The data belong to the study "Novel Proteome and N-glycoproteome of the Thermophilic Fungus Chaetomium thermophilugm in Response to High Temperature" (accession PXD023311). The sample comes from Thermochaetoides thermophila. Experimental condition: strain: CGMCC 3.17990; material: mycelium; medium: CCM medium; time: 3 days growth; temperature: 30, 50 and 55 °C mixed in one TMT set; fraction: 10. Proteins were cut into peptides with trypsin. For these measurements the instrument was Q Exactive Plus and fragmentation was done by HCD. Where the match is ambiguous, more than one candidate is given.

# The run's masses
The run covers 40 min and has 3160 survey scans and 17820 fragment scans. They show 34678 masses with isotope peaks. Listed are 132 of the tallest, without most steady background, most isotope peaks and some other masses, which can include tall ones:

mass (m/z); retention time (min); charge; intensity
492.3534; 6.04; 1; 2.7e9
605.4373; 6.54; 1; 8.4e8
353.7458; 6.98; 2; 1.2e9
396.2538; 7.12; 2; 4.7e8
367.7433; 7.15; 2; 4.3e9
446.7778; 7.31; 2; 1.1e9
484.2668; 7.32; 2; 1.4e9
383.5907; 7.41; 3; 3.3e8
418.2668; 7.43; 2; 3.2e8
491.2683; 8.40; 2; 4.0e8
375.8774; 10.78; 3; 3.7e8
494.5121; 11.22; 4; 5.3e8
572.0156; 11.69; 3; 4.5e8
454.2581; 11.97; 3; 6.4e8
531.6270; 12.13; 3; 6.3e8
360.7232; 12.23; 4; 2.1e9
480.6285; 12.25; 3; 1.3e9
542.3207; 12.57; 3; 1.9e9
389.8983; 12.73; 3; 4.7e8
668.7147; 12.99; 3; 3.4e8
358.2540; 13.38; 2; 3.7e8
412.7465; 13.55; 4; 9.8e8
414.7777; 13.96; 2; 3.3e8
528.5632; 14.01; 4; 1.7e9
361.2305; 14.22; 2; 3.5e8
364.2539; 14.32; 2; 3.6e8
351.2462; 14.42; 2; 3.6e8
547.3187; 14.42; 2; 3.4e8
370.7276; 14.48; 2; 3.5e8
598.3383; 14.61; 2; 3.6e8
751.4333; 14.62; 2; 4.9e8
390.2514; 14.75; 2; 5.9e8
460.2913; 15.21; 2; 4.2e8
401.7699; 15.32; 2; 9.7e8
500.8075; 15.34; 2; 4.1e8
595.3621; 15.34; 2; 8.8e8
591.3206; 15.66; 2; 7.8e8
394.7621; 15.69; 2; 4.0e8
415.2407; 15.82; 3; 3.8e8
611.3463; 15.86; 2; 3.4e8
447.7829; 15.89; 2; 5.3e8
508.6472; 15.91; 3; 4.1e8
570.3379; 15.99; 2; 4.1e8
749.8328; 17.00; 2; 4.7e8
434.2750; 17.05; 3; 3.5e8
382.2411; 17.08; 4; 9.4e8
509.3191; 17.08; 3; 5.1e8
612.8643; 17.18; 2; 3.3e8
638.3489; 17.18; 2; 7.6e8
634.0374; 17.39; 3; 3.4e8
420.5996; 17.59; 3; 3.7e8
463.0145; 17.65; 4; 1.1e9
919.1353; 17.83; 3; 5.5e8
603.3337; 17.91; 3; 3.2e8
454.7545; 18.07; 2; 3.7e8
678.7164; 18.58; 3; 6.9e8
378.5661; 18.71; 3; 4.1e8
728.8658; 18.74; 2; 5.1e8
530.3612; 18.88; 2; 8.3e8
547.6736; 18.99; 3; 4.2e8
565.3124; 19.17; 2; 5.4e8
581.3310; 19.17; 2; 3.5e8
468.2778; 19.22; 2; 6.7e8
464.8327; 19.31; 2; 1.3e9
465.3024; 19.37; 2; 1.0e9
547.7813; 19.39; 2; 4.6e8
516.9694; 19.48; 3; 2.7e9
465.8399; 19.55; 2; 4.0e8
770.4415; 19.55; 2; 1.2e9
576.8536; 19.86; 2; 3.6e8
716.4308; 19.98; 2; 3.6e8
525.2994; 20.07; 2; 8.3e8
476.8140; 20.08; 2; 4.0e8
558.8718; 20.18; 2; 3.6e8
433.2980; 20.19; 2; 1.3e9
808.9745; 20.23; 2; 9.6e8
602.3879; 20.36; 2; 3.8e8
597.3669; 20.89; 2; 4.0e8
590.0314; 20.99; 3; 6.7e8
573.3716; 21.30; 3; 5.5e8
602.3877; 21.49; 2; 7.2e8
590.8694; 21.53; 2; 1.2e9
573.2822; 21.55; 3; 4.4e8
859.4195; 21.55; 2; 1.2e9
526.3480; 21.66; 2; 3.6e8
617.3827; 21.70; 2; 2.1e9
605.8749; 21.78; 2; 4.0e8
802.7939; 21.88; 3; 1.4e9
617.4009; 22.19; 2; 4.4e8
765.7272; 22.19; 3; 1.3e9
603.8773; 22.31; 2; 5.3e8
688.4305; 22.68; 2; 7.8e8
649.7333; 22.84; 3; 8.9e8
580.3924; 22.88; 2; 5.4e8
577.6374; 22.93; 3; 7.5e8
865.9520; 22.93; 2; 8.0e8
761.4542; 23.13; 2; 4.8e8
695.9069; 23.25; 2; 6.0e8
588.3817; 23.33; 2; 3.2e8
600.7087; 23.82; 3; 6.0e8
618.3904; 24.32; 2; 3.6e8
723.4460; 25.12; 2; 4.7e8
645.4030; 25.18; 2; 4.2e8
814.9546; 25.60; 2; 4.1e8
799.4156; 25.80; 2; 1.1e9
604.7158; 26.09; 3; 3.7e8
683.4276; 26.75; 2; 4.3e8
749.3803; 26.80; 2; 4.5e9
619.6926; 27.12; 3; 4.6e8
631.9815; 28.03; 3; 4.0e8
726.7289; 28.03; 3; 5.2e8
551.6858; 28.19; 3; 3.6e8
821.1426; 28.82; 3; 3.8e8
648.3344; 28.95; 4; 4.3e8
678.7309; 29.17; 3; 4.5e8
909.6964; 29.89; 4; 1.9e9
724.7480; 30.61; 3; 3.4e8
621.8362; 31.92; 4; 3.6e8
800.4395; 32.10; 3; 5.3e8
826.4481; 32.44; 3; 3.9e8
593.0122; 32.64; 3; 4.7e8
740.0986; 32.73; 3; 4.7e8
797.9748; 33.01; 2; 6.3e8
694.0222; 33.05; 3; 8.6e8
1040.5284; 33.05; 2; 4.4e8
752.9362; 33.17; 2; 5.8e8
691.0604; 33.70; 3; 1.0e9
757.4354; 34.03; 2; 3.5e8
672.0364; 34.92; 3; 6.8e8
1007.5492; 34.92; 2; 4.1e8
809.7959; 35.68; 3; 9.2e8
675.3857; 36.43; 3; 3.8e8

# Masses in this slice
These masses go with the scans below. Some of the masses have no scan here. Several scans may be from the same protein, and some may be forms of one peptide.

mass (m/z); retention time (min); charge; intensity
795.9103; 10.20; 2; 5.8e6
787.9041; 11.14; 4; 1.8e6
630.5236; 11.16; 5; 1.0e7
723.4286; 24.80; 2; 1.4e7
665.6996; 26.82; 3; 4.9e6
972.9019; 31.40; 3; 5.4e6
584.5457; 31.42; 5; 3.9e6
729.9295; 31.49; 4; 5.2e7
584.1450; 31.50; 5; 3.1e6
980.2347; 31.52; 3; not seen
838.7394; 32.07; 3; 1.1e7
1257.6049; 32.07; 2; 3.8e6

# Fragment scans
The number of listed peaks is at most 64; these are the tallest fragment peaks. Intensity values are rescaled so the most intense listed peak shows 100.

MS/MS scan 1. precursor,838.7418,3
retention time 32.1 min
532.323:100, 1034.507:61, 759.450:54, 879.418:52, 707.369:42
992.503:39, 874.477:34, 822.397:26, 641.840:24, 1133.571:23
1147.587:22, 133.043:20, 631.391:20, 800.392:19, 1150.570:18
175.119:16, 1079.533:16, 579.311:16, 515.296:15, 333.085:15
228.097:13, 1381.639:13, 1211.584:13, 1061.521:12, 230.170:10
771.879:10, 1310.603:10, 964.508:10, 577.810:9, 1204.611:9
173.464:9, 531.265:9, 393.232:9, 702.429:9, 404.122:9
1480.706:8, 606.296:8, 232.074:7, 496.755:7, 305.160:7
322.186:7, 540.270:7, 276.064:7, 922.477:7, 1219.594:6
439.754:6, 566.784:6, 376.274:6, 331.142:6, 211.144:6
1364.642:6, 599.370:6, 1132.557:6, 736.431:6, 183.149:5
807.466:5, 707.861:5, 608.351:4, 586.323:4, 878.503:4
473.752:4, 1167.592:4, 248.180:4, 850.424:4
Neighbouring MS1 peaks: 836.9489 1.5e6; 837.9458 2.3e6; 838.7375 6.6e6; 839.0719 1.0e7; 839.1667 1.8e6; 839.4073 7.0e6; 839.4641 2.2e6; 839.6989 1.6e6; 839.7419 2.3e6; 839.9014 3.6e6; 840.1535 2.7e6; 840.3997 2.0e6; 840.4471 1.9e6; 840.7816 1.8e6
What it could be:
1. [TMT6plex]-YWQN[Deamidated]GISAC[Carbamidomethyl]AVC[Carbamidomethyl]DGAVPIFR [confident]
Matched peaks: C(cam) immonium at 133.04 | y1+ at 175.12 | internal PI-CO at 183.15 | internal PI at 211.14 | whole tag at 230.17 | internal AC[Carbamidomethyl] at 232.07 | internal C[Carbamidomethyl]D at 276.06 | y2-NH3+ at 305.16 | y2+ at 322.19 | internal C[Carbamidomethyl]AV at 331.14 | internal C[Carbamidomethyl]DG at 333.09 | b1+ at 393.23 | internal C[Carbamidomethyl]DGA at 404.12 | y4-NH3+ at 515.30 | y4+ at 532.32 | b2+ at 579.31 | y5+ at 631.39 | y6+ at 702.43 | b3+ at 707.37 | y7+ at 759.45 | b4+ at 822.40 | y8+ at 874.48 | b5+ at 879.42 | a6+ at 964.51 | b6+ at 992.50 | y9+ at 1034.51 | b7-H2O+ at 1061.52 | b7+ at 1079.53 | b8-H2O+ at 1132.56 | y10+ at 1133.57 | b8+ at 1150.57 | y11+ at 1204.61 | b9+ at 1310.60 | y12+ at 1364.64 | b10+ at 1381.64 | b11+ at 1480.71

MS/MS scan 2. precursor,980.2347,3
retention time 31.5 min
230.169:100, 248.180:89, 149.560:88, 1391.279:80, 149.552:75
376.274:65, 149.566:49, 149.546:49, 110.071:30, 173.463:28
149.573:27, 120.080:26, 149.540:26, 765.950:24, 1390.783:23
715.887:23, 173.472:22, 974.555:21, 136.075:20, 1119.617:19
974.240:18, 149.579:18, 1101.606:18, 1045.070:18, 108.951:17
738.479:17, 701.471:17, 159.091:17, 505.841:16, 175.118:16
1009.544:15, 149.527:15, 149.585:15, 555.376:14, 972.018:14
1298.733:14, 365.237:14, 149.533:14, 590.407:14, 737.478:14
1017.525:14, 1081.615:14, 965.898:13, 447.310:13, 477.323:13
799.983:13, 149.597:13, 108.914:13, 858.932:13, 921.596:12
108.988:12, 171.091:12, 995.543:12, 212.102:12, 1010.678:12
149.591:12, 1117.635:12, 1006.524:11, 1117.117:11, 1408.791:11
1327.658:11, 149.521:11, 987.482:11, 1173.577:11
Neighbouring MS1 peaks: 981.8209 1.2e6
What it could be:
1. [TMT6plex]-NK[TMT6plex]PLVVIGGGDSAAEEALFLTK[TMT6plex] with a sodium ion in place of a proton (+21.982 Da); the site is not settled [probable]
Matched peaks: F immonium at 120.08 | whole tag at 230.17 | y1+ at 376.27 | y2+ at 477.32 | b5++ at 505.84 | b6++ at 555.38 | y3+ at 590.41 | b2+ at 701.47 | y11++ at 715.89 | y4+ at 737.48 | y15++ at 858.93 | y6+ at 921.60 | precursor-H2O+++ at 974.24 | precursor-NH3+++ at 974.56 | b16++ at 1009.54 | b5+ at 1010.68 | b17++ at 1045.07 | b18++ at 1101.61 | y20++ at 1119.62

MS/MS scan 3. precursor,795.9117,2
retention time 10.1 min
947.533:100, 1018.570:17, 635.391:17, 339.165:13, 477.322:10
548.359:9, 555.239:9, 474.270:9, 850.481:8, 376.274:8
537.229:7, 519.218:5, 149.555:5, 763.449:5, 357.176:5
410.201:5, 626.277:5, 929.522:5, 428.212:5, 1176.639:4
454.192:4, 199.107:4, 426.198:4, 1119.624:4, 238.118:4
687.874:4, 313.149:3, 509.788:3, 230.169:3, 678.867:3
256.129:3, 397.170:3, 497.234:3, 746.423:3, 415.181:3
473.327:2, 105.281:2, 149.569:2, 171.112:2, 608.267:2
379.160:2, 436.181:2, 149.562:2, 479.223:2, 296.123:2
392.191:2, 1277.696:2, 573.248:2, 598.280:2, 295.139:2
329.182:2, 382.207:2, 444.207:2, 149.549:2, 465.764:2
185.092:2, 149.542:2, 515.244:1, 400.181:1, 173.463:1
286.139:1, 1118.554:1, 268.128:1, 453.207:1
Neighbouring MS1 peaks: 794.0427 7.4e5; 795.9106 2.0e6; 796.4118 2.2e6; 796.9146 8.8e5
What it could be:
1. [Acetyl]-SSPTGTAPSQSATK[TMT6plex] [confident]
Matched peaks: internal PT-CO at 171.11 | internal SP at 185.09 | internal PT at 199.11 | whole tag at 230.17 | internal PTG-H2O at 238.12 | internal PTG at 256.13 | a3+ at 286.14 | internal PSQ-H2O at 295.14 | b3-H2O+ at 296.12 | internal PSQ at 313.15 | internal PTGT at 357.18 | y1+ at 376.27 | b4-H2O+ at 397.17 | internal PSQS at 400.18 | b4+ at 415.18 | internal PTGTA at 428.21 | b5-H2O+ at 454.19 | y7++ at 474.27 | y2+ at 477.32 | y8++ at 509.79 | y3+ at 548.36 | b6-H2O+ at 555.24 | b6+ at 573.25 | b7-H2O+ at 626.28 | y4+ at 635.39 | y12-H2O++ at 678.87 | y12++ at 687.87 | y5-NH3+ at 746.42 | y5+ at 763.45 | y6+ at 850.48 | y7-H2O+ at 929.52 | y7+ at 947.53 | y8+ at 1018.57 | y9+ at 1119.62 | y10+ at 1176.64 | y11+ at 1277.70

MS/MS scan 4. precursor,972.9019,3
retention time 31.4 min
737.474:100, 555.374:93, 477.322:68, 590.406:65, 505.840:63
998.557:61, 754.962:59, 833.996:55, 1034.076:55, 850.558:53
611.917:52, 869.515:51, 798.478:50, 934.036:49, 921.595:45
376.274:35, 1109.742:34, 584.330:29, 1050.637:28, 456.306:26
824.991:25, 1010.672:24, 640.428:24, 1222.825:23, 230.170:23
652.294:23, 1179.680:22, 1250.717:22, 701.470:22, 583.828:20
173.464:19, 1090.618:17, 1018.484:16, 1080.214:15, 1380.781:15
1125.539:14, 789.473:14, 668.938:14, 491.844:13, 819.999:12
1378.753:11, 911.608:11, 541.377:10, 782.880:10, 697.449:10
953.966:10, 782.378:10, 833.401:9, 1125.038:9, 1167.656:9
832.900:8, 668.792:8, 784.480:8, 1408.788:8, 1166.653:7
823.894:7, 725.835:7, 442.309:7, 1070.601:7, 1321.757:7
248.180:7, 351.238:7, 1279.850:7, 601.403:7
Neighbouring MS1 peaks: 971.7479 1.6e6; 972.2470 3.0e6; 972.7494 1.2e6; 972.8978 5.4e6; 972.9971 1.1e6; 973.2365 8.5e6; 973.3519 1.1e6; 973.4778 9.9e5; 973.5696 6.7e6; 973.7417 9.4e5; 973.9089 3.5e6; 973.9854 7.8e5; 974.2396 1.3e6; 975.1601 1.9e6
Compared with scan 2, the neutral mass is about 22.00 Da lighter. Recurring here: scan 2's b5+, b5++, b6++, y1+, y2+, y3+, y4+ and y6+. Moved by the same mass, divided by the ion's charge: scan 2's b16++ to 998.56, b17++ to 1034.08, b18++ to 1090.62.
What it could be:
1. [TMT6plex]-NK[TMT6plex]PLVVIGGGDSAAEEALFLTK[TMT6plex] [confident]
Matched peaks: whole tag at 230.17 | b2++ at 351.24 | y1+ at 376.27 | b4++ at 456.31 | y2+ at 477.32 | b5++ at 505.84 | b6++ at 555.37 | y3+ at 590.41 | b7++ at 611.92 | b8++ at 640.43 | b9++ at 668.94 | b10++ at 697.45 | b2+ at 701.47 | y4+ at 737.47 | b11++ at 754.96 | b12-H2O++ at 789.47 | b12++ at 798.48 | b13-H2O++ at 824.99 | b13++ at 834.00 | y5+ at 850.56 | b14++ at 869.52 | b4+ at 911.61 | y6+ at 921.60 | b15++ at 934.04 | b16++ at 998.56 | b5+ at 1010.67 | b17++ at 1034.08 | y7+ at 1050.64 | b18++ at 1090.62 | b6+ at 1109.74 | y8+ at 1179.68 | b7+ at 1222.83 | y9+ at 1250.72 | b8+ at 1279.85 | y10+ at 1321.76 | y11+ at 1408.79

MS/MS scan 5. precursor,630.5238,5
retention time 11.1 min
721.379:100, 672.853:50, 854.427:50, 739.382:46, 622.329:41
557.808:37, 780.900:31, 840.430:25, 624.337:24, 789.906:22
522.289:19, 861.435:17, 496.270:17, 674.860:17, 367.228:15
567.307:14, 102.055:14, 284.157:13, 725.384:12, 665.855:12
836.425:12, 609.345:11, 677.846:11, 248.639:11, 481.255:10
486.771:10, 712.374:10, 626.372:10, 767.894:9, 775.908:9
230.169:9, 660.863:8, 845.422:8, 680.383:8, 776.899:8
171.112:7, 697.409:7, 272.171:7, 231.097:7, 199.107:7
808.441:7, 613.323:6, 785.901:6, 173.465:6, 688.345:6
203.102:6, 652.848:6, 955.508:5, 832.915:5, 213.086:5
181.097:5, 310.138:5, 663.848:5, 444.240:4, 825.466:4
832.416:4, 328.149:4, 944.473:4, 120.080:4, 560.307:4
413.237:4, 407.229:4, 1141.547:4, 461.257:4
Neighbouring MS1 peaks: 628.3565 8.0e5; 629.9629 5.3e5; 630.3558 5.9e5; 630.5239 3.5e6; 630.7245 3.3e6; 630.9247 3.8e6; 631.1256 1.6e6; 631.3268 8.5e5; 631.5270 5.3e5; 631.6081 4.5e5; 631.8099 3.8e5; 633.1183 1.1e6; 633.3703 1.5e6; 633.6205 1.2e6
What it could be:
1. [TMT6plex]-HEAPTRPTQTETEPTEAAFQAPTRPR [confident]
Matched peaks: E immonium at 102.06 | F immonium at 120.08 | internal PT-CO at 171.11 | internal PT-H2O at 181.10 | internal PT at 199.11 | internal TE-CO at 203.10 | internal TE-H2O at 213.09 | whole tag at 230.17 | internal TE at 231.10 | b2++ at 248.64 | y2+ at 272.17 | b3++ at 284.16 | internal TEP-H2O at 310.14 | internal TEP at 328.15 | b1+ at 367.23 | y7++ at 413.24 | b6++ at 461.26 | y13+++ at 481.26 | y8++ at 486.77 | b2+ at 496.27 | y9++ at 522.29 | y10++ at 557.81 | b8++ at 560.31 | b3+ at 567.31 | y5-NH3+ at 609.35 | y11-H2O++ at 613.32 | y11++ at 622.33 | b9++ at 624.34 | y5+ at 626.37 | y12-H2O++ at 663.85 | b10-H2O++ at 665.86 | y12++ at 672.85 | b10++ at 674.86 | y6-NH3+ at 680.38 | y6+ at 697.41 | y13-H2O++ at 712.37 | y13++ at 721.38 | b11++ at 739.38 | y14-H2O++ at 776.90 | b12-H2O++ at 780.90 | y14++ at 785.90 | b12++ at 789.91 | y7-NH3+ at 808.44 | y7+ at 825.47 | y15++ at 836.43 | b13-H2O++ at 845.42 | b13++ at 854.43 | y23+++ at 861.44 | b15-H2O++ at 944.47 | y8-NH3+ at 955.51

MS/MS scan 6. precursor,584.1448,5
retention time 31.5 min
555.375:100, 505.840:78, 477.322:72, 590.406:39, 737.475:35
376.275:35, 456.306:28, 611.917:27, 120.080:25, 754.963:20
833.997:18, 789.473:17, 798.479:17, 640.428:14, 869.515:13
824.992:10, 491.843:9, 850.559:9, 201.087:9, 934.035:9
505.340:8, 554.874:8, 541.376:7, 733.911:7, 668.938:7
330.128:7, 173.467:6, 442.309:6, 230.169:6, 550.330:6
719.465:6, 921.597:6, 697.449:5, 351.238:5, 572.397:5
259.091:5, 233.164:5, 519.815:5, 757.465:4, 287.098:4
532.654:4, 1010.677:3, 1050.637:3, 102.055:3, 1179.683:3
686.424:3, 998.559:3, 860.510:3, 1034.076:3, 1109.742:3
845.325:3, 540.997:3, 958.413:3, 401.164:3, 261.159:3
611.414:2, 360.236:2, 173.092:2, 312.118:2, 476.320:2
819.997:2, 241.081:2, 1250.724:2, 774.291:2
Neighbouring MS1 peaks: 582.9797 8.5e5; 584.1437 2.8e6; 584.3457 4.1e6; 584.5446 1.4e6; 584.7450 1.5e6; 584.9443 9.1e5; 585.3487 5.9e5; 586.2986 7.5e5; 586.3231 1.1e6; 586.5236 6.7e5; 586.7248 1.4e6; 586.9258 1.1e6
The same neutral mass as scan 4, in a different charge state and at about the same time. Shared peaks include scan 4's y2+, y3+, y4+, y5+, y6+, y7+, y8+ and y9+.
What it could be:
1. [TMT6plex]-NK[TMT6plex]PLVVIGGGDSAAEEALFLTK[TMT6plex] [confident]
Matched peaks: E immonium at 102.06 | F immonium at 120.08 | internal AE-CO at 173.09 | internal AE at 201.09 | whole tag at 230.17 | internal LF-CO at 233.16 | internal EE-H2O at 241.08 | internal EE at 259.09 | internal LF at 261.16 | internal GGGD at 287.10 | internal AEE-H2O at 312.12 | internal AEE at 330.13 | b2++ at 351.24 | y4-H2O++ at 360.24 | y1+ at 376.28 | internal AAEE at 401.16 | b4++ at 456.31 | y2+ at 477.32 | b5++ at 505.84 | b6++ at 555.38 | y3-H2O+ at 572.40 | y3+ at 590.41 | b7++ at 611.92 | b8++ at 640.43 | b9++ at 668.94 | b10++ at 697.45 | y4-H2O+ at 719.47 | y4+ at 737.48 | b11++ at 754.96 | b12-H2O++ at 789.47 | b12++ at 798.48 | b13-H2O++ at 824.99 | b13++ at 834.00 | y5+ at 850.56 | b14-H2O++ at 860.51 | b14++ at 869.52 | y6+ at 921.60 | b15++ at 934.04 | b16++ at 998.56 | b5+ at 1010.68 | b17++ at 1034.08 | y7+ at 1050.64 | b6+ at 1109.74 | y8+ at 1179.68 | y9+ at 1250.72

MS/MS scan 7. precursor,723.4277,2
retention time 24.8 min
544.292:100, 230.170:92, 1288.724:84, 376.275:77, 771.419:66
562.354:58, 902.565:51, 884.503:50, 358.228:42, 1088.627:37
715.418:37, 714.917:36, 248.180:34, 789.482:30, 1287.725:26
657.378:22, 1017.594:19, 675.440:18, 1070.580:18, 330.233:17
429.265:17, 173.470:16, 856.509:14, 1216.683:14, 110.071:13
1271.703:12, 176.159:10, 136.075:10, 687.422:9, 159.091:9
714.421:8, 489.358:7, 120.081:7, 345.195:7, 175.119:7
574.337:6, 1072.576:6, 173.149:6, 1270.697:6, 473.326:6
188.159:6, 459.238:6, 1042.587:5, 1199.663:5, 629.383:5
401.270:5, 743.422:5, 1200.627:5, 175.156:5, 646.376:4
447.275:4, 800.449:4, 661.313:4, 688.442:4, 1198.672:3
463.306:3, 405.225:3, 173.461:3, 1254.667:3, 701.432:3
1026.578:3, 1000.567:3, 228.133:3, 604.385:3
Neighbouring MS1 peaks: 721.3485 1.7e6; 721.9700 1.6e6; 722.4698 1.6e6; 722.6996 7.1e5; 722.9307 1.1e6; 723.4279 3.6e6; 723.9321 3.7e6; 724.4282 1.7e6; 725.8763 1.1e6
What it could be:
1. [TMT6plex]-QADINIWK[TMT6plex] [confident]
Matched peaks: W immonium at 159.09 | internal IN at 228.13 | whole tag at 230.17 | a1+ at 330.23 | b1+ at 358.23 | y1+ at 376.28 | a2+ at 401.27 | b2+ at 429.27 | b3+ at 544.29 | y2+ at 562.35 | a4+ at 629.38 | b4+ at 657.38 | y3+ at 675.44 | precursor-H2O++ at 714.42 | precursor-NH3++ at 714.92 | precursor-NH3++ isotope at 715.42 | a5+ at 743.42 | b5+ at 771.42 | y4+ at 789.48 | a6+ at 856.51 | b6+ at 884.50 | y5+ at 902.57 | y6-NH3+ at 1000.57 | y6+ at 1017.59 | a7+ at 1042.59 | b7+ at 1070.58 | y7+ at 1088.63

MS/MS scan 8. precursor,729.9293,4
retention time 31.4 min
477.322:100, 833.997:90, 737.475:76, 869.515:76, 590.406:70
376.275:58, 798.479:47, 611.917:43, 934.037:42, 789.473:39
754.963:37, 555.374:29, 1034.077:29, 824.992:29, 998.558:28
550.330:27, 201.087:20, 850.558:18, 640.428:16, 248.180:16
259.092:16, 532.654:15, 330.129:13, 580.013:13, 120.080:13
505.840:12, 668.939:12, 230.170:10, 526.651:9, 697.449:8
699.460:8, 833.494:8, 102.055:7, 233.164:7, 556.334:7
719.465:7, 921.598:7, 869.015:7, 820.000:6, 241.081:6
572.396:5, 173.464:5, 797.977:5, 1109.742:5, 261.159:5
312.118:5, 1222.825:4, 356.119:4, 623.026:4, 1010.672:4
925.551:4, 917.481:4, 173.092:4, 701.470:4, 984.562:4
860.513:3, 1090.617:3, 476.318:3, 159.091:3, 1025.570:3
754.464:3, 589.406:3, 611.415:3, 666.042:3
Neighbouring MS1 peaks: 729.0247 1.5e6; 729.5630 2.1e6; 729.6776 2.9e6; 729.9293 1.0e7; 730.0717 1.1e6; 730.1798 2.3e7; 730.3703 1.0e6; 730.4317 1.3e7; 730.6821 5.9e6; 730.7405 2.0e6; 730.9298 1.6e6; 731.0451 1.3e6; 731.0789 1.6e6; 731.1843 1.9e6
Same neutral mass as scan 6, in a different charge state and at about the same time. Shared peaks include scan 6's b16++, b17++, y1+, y2+, y3+, y4+, y5+ and y6+.
What it could be:
1. [TMT6plex]-NK[TMT6plex]PLVVIGGGDSAAEEALFLTK[TMT6plex] [confident]
Matched peaks: E immonium at 102.06 | F immonium at 120.08 | internal AE-CO at 173.09 | internal AE at 201.09 | whole tag at 230.17 | internal LF-CO at 233.16 | internal EE-H2O at 241.08 | internal EE at 259.09 | internal LF at 261.16 | internal AEE-H2O at 312.12 | internal AEE at 330.13 | y1+ at 376.28 | y2+ at 477.32 | b5++ at 505.84 | b6++ at 555.37 | y3-H2O+ at 572.40 | y3+ at 590.41 | b7++ at 611.92 | b8++ at 640.43 | b9++ at 668.94 | b10++ at 697.45 | b2+ at 701.47 | y4-H2O+ at 719.47 | y4+ at 737.48 | b11++ at 754.96 | b12-H2O++ at 789.47 | b12++ at 798.48 | b13-H2O++ at 824.99 | b13++ at 834.00 | y5+ at 850.56 | b14-H2O++ at 860.51 | b14++ at 869.52 | y6+ at 921.60 | b15++ at 934.04 | b16++ at 998.56 | b5+ at 1010.67 | b17-NH3++ at 1025.57 | b17++ at 1034.08 | b18++ at 1090.62 | b6+ at 1109.74 | b7+ at 1222.83

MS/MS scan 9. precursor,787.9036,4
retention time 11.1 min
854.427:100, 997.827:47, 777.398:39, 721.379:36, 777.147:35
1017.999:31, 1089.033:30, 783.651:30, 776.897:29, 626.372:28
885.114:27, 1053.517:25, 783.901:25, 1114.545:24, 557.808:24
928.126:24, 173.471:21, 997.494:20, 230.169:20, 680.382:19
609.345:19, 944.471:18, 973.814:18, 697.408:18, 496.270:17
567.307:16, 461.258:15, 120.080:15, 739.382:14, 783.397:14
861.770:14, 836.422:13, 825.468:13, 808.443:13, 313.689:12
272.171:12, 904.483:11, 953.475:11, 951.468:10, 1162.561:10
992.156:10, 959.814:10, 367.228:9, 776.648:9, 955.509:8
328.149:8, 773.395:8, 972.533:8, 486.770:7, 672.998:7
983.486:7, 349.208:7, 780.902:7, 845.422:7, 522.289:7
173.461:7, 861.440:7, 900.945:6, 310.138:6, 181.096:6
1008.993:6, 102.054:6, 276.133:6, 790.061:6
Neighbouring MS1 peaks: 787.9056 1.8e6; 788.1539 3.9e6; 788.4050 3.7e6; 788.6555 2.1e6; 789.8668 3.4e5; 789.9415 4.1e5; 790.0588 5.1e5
Same neutral mass as scan 5, at another charge and at about the same time. The peaks in common include scan 5's y6+, y7+, y8++, y9++, y10++, y13++, y15++ and y23+++.
What it could be:
1. [TMT6plex]-HEAPTRPTQTETEPTEAAFQAPTRPR [confident]
Matched peaks: E immonium at 102.05 | F immonium at 120.08 | whole tag at 230.17 | y2+ at 272.17 | internal FQ at 276.13 | internal TEP-H2O at 310.14 | y5++ at 313.69 | internal TEP at 328.15 | y6++ at 349.21 | b1+ at 367.23 | b6++ at 461.26 | y8++ at 486.77 | b2+ at 496.27 | y9++ at 522.29 | y10++ at 557.81 | b3+ at 567.31 | y5-NH3+ at 609.35 | y5+ at 626.37 | y6-NH3+ at 680.38 | y6+ at 697.41 | y13++ at 721.38 | b11++ at 739.38 | y14-H2O++ at 776.90 | y14-H2O++ isotope at 777.40 | b12-H2O++ at 780.90 | precursor-H2O++++ at 783.40 | precursor-NH3++++ at 783.65 | precursor-NH3++++ isotope at 783.90 | y7-NH3+ at 808.44 | y7+ at 825.47 | y15++ at 836.42 | b13-H2O++ at 845.42 | b13++ at 854.43 | y23+++ at 861.44 | y23+++ isotope at 861.77 | y24+++ at 885.11 | y16++ at 900.95 | b6-NH3+ at 904.48 | y25+++ at 928.13 | b15-H2O++ at 944.47 | y17++ at 951.47 | b15++ at 953.48 | y8-NH3+ at 955.51 | b24+++ at 959.81 | y8+ at 972.53 | b25+++ at 992.16 | b16-H2O++ at 1008.99 | b16++ at 1018.00 | b17++ at 1053.52 | b18++ at 1089.03 | y20++ at 1114.55 | b19++ at 1162.56

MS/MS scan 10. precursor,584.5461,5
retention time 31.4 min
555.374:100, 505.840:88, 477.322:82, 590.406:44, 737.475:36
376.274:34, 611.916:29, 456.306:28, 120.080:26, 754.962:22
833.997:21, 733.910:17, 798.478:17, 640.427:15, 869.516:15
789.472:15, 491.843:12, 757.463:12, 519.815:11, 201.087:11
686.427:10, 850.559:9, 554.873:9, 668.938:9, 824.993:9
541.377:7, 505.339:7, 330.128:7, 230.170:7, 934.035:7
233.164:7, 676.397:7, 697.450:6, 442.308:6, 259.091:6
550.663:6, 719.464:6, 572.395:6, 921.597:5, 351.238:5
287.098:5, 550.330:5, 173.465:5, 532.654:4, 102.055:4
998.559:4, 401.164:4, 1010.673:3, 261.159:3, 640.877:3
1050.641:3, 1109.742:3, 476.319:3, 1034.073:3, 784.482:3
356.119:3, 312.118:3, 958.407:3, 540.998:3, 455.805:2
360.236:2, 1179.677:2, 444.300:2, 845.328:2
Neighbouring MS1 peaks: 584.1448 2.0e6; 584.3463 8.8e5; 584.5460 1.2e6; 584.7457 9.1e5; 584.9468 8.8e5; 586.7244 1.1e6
What it could be:
1. [TMT6plex]-NK[TMT6plex]PLVVIGGGDSAAEEALFLTK[TMT6plex] isolated at M+2 [confident]
Matched peaks: E immonium at 102.06 | F immonium at 120.08 | internal AE at 201.09 | whole tag at 230.17 | internal LF-CO at 233.16 | internal EE at 259.09 | internal LF at 261.16 | internal GGGD at 287.10 | internal AEE-H2O at 312.12 | internal AEE at 330.13 | b2++ at 351.24 | y4-H2O++ at 360.24 | y1+ at 376.27 | internal AAEE at 401.16 | b4++ at 456.31 | y2+ at 477.32 | b5++ at 505.84 | b6++ at 555.37 | y3-H2O+ at 572.40 | y3+ at 590.41 | b7++ at 611.92 | b8++ at 640.43 | b9++ at 668.94 | b10++ at 697.45 | y4-H2O+ at 719.46 | y4+ at 737.48 | b11++ at 754.96 | b12-H2O++ at 789.47 | b12++ at 798.48 | b13-H2O++ at 824.99 | b13++ at 834.00 | y5+ at 850.56 | b14++ at 869.52 | y6+ at 921.60 | b15++ at 934.04 | b16++ at 998.56 | b5+ at 1010.67 | b17++ at 1034.07 | y7+ at 1050.64 | b6+ at 1109.74 | y8+ at 1179.68

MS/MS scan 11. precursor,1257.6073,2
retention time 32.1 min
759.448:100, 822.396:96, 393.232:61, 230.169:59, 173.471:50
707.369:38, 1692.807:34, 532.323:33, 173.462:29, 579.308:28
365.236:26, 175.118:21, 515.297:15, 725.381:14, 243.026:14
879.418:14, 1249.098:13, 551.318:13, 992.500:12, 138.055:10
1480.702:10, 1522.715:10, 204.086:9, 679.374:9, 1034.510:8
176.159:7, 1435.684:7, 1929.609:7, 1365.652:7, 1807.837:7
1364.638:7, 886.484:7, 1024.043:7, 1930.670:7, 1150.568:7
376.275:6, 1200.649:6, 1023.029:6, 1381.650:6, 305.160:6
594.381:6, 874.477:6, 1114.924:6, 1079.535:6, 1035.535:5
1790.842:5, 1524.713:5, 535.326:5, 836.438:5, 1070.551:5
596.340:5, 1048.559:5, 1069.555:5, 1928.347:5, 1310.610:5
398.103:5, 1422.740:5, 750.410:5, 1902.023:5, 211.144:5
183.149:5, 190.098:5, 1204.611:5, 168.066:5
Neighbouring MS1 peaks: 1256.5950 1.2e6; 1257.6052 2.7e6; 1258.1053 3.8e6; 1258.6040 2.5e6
Same neutral mass as scan 1, at another charge and at about the same time. Recurring here: scan 1's b11+, y1+, y4+, y7+, y8+, y9+, y11+ and y12+.
What it could be:
1. [TMT6plex]-YWQN[Deamidated]GISAC[Carbamidomethyl]AVC[Carbamidomethyl]DGAVPIFR [confident]
Matched peaks: y1+ at 175.12 | internal PI-CO at 183.15 | internal PI at 211.14 | whole tag at 230.17 | y2-NH3+ at 305.16 | a1+ at 365.24 | b1+ at 393.23 | y4-NH3+ at 515.30 | y4+ at 532.32 | a2+ at 551.32 | b2+ at 579.31 | a3+ at 679.37 | b3+ at 707.37 | y7+ at 759.45 | b4+ at 822.40 | y8+ at 874.48 | b5+ at 879.42 | b6+ at 992.50 | y9+ at 1034.51 | b7+ at 1079.54 | b8+ at 1150.57 | y11+ at 1204.61 | precursor-NH3++ at 1249.10 | b9+ at 1310.61 | y12+ at 1364.64 | y12+ isotope at 1365.65 | b10+ at 1381.65 | y13+ at 1435.68 | b11+ at 1480.70 | y14+ at 1522.72 | y16+ at 1692.81 | y17+ at 1807.84

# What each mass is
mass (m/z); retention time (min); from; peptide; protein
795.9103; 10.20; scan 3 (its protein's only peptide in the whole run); [Acetyl]-SSPTGTAPSQSATK[TMT6plex]; choline-phosphate cytidylyltransferase (G0S9I0) (rests on one peptide)
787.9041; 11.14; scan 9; [TMT6plex]-HEAPTRPTQTETEPTEAAFQAPTRPR; Uncharacterized protein (G0SC19)
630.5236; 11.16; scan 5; [TMT6plex]-HEAPTRPTQTETEPTEAAFQAPTRPR; Uncharacterized protein (G0SC19)
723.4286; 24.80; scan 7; [TMT6plex]-QADINIWK[TMT6plex]; Uncharacterized protein (G0SC19)
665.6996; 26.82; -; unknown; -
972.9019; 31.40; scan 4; [TMT6plex]-NK[TMT6plex]PLVVIGGGDSAAEEALFLTK[TMT6plex]; thioredoxin-disulfide reductase (NADPH) (G0SD78)
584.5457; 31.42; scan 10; [TMT6plex]-NK[TMT6plex]PLVVIGGGDSAAEEALFLTK[TMT6plex] isolated at M+2; thioredoxin-disulfide reductase (NADPH) (G0SD78)
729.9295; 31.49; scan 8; [TMT6plex]-NK[TMT6plex]PLVVIGGGDSAAEEALFLTK[TMT6plex]; thioredoxin-disulfide reductase (NADPH) (G0SD78)
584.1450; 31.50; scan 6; [TMT6plex]-NK[TMT6plex]PLVVIGGGDSAAEEALFLTK[TMT6plex]; thioredoxin-disulfide reductase (NADPH) (G0SD78)
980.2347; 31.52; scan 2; [TMT6plex]-NK[TMT6plex]PLVVIGGGDSAAEEALFLTK[TMT6plex] with a sodium ion in place of a proton (+21.982 Da) (unlocalised); thioredoxin-disulfide reductase (NADPH) (G0SD78)
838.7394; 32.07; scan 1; [TMT6plex]-YWQN[Deamidated]GISAC[Carbamidomethyl]AVC[Carbamidomethyl]DGAVPIFR; thioredoxin-disulfide reductase (NADPH) (G0SD78)
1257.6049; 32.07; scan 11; [TMT6plex]-YWQN[Deamidated]GISAC[Carbamidomethyl]AVC[Carbamidomethyl]DGAVPIFR; thioredoxin-disulfide reductase (NADPH) (G0SD78)

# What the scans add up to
- Scans 1, 2, 4, 6, 8, 10 and 11: 2 peptides of thioredoxin-disulfide reductase (NADPH) (CTHT_0059240, G0SD78, Chaetomium thermophilum). These scans cover residues 495-536 of its 694 residues.
- Scans 5, 7 and 9: 2 peptides of Uncharacterized protein (CTHT_0055590, G0SC19, Chaetomium thermophilum). These scans cover residues 12-19 and 171-196 of its 399 residues.